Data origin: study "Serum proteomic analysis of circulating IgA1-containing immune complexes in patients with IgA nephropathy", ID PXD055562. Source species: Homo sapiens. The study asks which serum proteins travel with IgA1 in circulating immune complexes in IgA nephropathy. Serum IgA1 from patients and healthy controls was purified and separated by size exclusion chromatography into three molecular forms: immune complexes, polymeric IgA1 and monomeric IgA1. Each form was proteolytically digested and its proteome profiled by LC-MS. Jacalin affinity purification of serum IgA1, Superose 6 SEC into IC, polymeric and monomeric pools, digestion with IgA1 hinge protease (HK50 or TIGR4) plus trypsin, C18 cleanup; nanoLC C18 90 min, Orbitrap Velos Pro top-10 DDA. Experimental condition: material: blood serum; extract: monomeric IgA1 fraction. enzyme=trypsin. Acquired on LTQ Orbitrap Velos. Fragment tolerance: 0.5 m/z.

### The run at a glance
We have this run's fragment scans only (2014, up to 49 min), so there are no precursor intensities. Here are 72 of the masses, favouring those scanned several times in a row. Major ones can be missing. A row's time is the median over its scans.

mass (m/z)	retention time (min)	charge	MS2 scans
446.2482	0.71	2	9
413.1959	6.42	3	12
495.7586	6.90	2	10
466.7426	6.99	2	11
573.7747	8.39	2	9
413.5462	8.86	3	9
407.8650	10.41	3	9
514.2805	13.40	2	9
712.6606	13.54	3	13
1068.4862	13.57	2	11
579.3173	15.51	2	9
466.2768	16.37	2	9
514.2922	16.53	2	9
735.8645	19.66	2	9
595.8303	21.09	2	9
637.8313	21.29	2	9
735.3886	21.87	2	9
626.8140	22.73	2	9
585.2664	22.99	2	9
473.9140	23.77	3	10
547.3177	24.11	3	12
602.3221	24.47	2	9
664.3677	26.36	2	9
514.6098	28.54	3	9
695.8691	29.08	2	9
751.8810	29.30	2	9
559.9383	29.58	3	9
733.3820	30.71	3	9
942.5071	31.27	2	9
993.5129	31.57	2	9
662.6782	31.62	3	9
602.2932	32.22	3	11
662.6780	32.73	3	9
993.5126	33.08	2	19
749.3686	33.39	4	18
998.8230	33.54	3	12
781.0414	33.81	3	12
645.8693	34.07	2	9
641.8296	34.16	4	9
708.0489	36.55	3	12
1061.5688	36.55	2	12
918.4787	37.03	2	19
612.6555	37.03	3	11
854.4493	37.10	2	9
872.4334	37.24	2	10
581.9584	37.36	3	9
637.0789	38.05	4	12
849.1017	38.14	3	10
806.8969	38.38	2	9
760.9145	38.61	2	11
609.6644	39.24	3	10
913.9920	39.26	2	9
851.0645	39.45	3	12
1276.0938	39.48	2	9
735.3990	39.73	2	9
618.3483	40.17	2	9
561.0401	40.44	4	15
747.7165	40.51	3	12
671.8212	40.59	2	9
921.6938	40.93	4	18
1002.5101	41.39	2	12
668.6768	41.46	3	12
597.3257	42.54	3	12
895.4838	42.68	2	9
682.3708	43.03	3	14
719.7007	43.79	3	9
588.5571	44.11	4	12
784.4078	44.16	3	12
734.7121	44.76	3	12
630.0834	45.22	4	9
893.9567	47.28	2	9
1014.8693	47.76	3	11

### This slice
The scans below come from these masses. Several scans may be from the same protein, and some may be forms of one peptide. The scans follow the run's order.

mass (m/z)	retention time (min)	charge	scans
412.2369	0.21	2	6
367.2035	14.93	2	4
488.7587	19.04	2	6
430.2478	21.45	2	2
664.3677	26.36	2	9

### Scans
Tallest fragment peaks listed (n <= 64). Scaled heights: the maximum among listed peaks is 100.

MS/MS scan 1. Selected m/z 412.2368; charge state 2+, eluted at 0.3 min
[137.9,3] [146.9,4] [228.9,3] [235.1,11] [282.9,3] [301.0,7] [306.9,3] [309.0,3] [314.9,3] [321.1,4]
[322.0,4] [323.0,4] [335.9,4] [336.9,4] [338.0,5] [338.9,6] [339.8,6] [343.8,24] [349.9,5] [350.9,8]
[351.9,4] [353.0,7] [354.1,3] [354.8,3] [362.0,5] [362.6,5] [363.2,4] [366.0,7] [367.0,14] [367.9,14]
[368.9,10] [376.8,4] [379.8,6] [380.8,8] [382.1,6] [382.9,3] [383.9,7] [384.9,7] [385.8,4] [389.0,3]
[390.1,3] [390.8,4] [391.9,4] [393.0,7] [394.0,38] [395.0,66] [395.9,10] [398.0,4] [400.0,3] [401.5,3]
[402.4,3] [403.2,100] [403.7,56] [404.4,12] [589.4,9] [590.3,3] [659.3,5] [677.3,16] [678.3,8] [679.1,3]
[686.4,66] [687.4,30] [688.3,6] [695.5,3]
Fragment matches:
343.8	y6++
403.2	parent-H2O++
659.3	b6-H2O
677.3	b6
678.3	b6 isotope
686.4	y6
687.4	y6 isotope
Likeliest peptide: HTLPEVK
Reliability: long shot
Not ruled out: none close

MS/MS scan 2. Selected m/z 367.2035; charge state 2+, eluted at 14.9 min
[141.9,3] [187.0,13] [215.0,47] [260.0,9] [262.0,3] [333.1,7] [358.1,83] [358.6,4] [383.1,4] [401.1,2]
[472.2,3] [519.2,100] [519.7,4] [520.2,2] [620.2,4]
Fragment matches: nothing assigned
Likeliest peptide: no reliable match

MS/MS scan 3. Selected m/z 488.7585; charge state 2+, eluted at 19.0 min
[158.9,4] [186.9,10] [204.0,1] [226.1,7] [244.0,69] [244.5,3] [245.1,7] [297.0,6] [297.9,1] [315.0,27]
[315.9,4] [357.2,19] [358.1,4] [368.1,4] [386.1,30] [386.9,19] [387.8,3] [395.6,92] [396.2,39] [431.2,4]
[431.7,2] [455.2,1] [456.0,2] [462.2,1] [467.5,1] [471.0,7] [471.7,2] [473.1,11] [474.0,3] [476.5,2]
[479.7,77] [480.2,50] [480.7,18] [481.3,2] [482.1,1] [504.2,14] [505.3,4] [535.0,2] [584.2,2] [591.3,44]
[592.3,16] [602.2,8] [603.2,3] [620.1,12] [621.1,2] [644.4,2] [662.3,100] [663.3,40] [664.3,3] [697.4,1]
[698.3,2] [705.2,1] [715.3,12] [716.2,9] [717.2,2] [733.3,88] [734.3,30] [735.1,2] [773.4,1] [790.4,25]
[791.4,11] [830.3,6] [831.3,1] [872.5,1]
Fragment matches:
226.1	b2-H2O
244.0	b2
297.0	b3-H2O
315.0	b3
357.2	y3-H2O
368.1	b4-H2O
386.1	b4
431.2	y8++
455.2	b5-H2O
473.1	b5
474.0	b5 isotope
479.7	parent-H2O++
504.2	y4
505.3	y4 isotope
584.2	b6-H2O
591.3	y5
592.3	y5 isotope
602.2	b6
603.2	b6 isotope
662.3	y6
663.3	y6 isotope
715.3	y7-H2O
733.3	y7
734.3	y7 isotope
Likeliest peptide: DKAASESIR
Reliability: near certain
Not ruled out: none close

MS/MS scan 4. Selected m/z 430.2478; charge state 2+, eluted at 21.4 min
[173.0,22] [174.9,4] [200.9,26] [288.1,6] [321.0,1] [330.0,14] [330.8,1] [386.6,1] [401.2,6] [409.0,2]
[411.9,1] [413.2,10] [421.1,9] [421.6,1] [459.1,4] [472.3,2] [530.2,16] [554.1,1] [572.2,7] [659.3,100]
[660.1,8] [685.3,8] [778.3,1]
Fragment matches:
173.0	a2
174.9	y1
200.9	b2
330.0	b3
421.1	parent-H2O++
530.2	y4
659.3	y5
660.1	y5 isotope
685.3	b6
Likeliest peptide: ISELIER
Reliability: toss-up
Not ruled out: ISEAQAIK (long shot)
More than one peptide fits the precursor and some of the fragments.

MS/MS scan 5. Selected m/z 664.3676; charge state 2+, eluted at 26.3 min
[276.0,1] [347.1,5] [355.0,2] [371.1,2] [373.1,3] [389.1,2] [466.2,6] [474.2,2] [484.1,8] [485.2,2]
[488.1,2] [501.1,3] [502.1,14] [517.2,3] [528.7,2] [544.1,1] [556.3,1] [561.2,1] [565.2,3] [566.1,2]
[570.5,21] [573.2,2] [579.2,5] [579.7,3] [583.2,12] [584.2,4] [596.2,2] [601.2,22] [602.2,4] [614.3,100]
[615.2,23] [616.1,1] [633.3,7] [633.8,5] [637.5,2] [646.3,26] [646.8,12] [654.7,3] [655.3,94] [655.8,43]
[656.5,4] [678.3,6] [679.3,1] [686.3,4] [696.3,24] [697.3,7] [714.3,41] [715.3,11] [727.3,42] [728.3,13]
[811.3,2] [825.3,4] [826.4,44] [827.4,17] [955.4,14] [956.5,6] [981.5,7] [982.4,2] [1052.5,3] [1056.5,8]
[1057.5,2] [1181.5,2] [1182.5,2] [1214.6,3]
Fragment matches:
371.1	b4-NH3
474.2	a5
484.1	b5-H2O
501.1	y4
502.1	b5
583.2	b6-H2O
601.2	b6
602.2	b6 isotope
614.3	y5
615.2	y5 isotope
655.3	parent-H2O++
686.3	a7
696.3	b7-H2O
714.3	b7
715.3	b7 isotope
727.3	y6
728.3	y6 isotope
826.4	y7
1056.5	b10
1057.5	b10 isotope
Likeliest peptide: GARCNVIITQPR
Reliability: likely
Not ruled out: GARCNVIIQTPR (long shot)
The peaks leave doubt about the order of one residue pair.

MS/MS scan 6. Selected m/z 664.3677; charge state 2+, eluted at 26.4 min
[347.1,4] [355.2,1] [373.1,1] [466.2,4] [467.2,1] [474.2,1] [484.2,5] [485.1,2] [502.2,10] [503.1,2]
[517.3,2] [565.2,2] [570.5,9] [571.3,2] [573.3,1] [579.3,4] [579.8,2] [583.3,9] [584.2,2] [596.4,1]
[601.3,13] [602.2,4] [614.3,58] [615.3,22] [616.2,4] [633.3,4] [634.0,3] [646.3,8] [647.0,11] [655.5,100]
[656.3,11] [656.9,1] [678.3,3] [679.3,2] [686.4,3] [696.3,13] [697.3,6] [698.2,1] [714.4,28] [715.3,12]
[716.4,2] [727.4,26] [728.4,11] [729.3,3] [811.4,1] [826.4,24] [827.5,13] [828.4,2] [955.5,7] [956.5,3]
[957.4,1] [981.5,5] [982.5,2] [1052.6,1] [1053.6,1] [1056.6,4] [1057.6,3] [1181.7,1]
Fragment matches:
484.2	b5-H2O
502.2	b5
503.1	b5 isotope
583.3	b6-H2O
601.3	b6
602.2	b6 isotope
614.3	y5
615.3	y5 isotope
655.5	parent-H2O++
686.4	a7
696.3	b7-H2O
714.4	b7
715.3	b7 isotope
727.4	y6
728.4	y6 isotope
826.4	y7
827.5	b8
828.4	b8 isotope
1056.6	b10
1057.6	b10 isotope
1181.7	y10-H2O
Likeliest peptide: GARCNVIITQPR
Reliability: very likely
Not ruled out: GARCNVIIQTPR (long shot)
The peaks leave doubt about the order of one residue pair.

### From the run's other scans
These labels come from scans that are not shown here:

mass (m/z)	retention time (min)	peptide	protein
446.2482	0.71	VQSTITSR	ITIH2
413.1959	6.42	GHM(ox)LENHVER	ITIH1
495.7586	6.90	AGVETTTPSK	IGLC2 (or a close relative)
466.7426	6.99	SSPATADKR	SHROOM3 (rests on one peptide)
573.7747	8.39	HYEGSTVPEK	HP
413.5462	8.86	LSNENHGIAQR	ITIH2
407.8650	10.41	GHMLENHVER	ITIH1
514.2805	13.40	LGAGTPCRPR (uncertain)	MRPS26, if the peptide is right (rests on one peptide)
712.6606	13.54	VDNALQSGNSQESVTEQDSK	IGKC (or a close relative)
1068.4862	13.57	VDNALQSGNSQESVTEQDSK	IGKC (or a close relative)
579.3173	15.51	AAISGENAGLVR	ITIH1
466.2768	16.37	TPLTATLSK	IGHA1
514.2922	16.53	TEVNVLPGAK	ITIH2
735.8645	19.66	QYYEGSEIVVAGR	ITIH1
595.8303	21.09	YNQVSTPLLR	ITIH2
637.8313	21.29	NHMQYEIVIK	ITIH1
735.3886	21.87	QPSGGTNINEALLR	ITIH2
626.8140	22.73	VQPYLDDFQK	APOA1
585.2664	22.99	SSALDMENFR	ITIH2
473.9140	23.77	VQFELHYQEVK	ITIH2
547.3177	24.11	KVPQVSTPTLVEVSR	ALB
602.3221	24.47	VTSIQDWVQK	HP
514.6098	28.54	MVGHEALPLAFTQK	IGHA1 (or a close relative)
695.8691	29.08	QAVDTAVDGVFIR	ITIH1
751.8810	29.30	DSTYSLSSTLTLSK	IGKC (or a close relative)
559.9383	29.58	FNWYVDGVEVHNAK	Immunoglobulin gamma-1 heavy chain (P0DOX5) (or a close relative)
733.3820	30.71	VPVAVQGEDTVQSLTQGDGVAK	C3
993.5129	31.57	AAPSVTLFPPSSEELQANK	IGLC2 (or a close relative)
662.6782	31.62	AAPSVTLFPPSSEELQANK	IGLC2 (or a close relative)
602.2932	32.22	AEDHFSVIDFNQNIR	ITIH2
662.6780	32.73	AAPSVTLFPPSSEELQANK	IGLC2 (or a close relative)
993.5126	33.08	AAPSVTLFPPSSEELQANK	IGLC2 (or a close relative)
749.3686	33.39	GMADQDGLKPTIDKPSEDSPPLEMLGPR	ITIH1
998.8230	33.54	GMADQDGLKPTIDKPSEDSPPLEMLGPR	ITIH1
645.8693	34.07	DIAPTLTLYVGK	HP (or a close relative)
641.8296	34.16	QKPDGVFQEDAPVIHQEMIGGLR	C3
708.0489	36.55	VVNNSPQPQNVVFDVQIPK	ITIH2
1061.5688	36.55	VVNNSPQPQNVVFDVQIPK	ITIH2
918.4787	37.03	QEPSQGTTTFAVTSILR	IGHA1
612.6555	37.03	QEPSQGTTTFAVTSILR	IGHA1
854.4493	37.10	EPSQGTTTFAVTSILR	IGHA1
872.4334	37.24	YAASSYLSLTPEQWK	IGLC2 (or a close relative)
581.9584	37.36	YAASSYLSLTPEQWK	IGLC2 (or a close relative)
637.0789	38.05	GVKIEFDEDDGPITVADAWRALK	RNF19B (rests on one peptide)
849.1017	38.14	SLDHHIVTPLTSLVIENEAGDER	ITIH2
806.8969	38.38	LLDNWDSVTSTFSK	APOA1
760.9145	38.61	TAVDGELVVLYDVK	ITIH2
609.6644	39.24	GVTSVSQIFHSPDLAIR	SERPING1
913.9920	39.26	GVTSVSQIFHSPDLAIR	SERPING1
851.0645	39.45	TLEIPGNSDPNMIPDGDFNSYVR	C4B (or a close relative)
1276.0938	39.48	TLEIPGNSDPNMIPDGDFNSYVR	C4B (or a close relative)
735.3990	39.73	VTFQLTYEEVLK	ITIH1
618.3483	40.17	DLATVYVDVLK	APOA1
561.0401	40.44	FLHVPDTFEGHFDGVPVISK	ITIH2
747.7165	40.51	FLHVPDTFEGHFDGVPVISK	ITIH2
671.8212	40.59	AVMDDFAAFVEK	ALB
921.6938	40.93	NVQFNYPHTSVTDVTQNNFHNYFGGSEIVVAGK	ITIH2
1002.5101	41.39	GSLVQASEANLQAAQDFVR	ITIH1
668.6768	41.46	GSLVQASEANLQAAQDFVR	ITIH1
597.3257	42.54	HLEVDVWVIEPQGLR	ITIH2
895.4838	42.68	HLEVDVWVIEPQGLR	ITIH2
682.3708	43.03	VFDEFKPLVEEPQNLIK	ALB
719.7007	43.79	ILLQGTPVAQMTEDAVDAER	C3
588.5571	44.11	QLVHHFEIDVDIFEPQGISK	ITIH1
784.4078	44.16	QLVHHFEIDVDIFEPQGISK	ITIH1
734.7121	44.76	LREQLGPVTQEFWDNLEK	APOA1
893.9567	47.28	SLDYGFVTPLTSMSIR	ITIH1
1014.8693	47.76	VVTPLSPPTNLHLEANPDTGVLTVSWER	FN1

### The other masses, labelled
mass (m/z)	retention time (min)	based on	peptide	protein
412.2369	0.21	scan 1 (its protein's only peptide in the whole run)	HTLPEVK (only a guess)	FRAS1, if the peptide is right (rests on one peptide)
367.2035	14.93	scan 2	no label	-
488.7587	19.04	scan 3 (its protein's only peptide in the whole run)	DKAASESIR	LYST (rests on one peptide)
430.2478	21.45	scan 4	ISELIER (uncertain)	-
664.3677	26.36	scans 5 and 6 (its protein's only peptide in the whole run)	GARCNVIITQPR	DHX30 (rests on one peptide)
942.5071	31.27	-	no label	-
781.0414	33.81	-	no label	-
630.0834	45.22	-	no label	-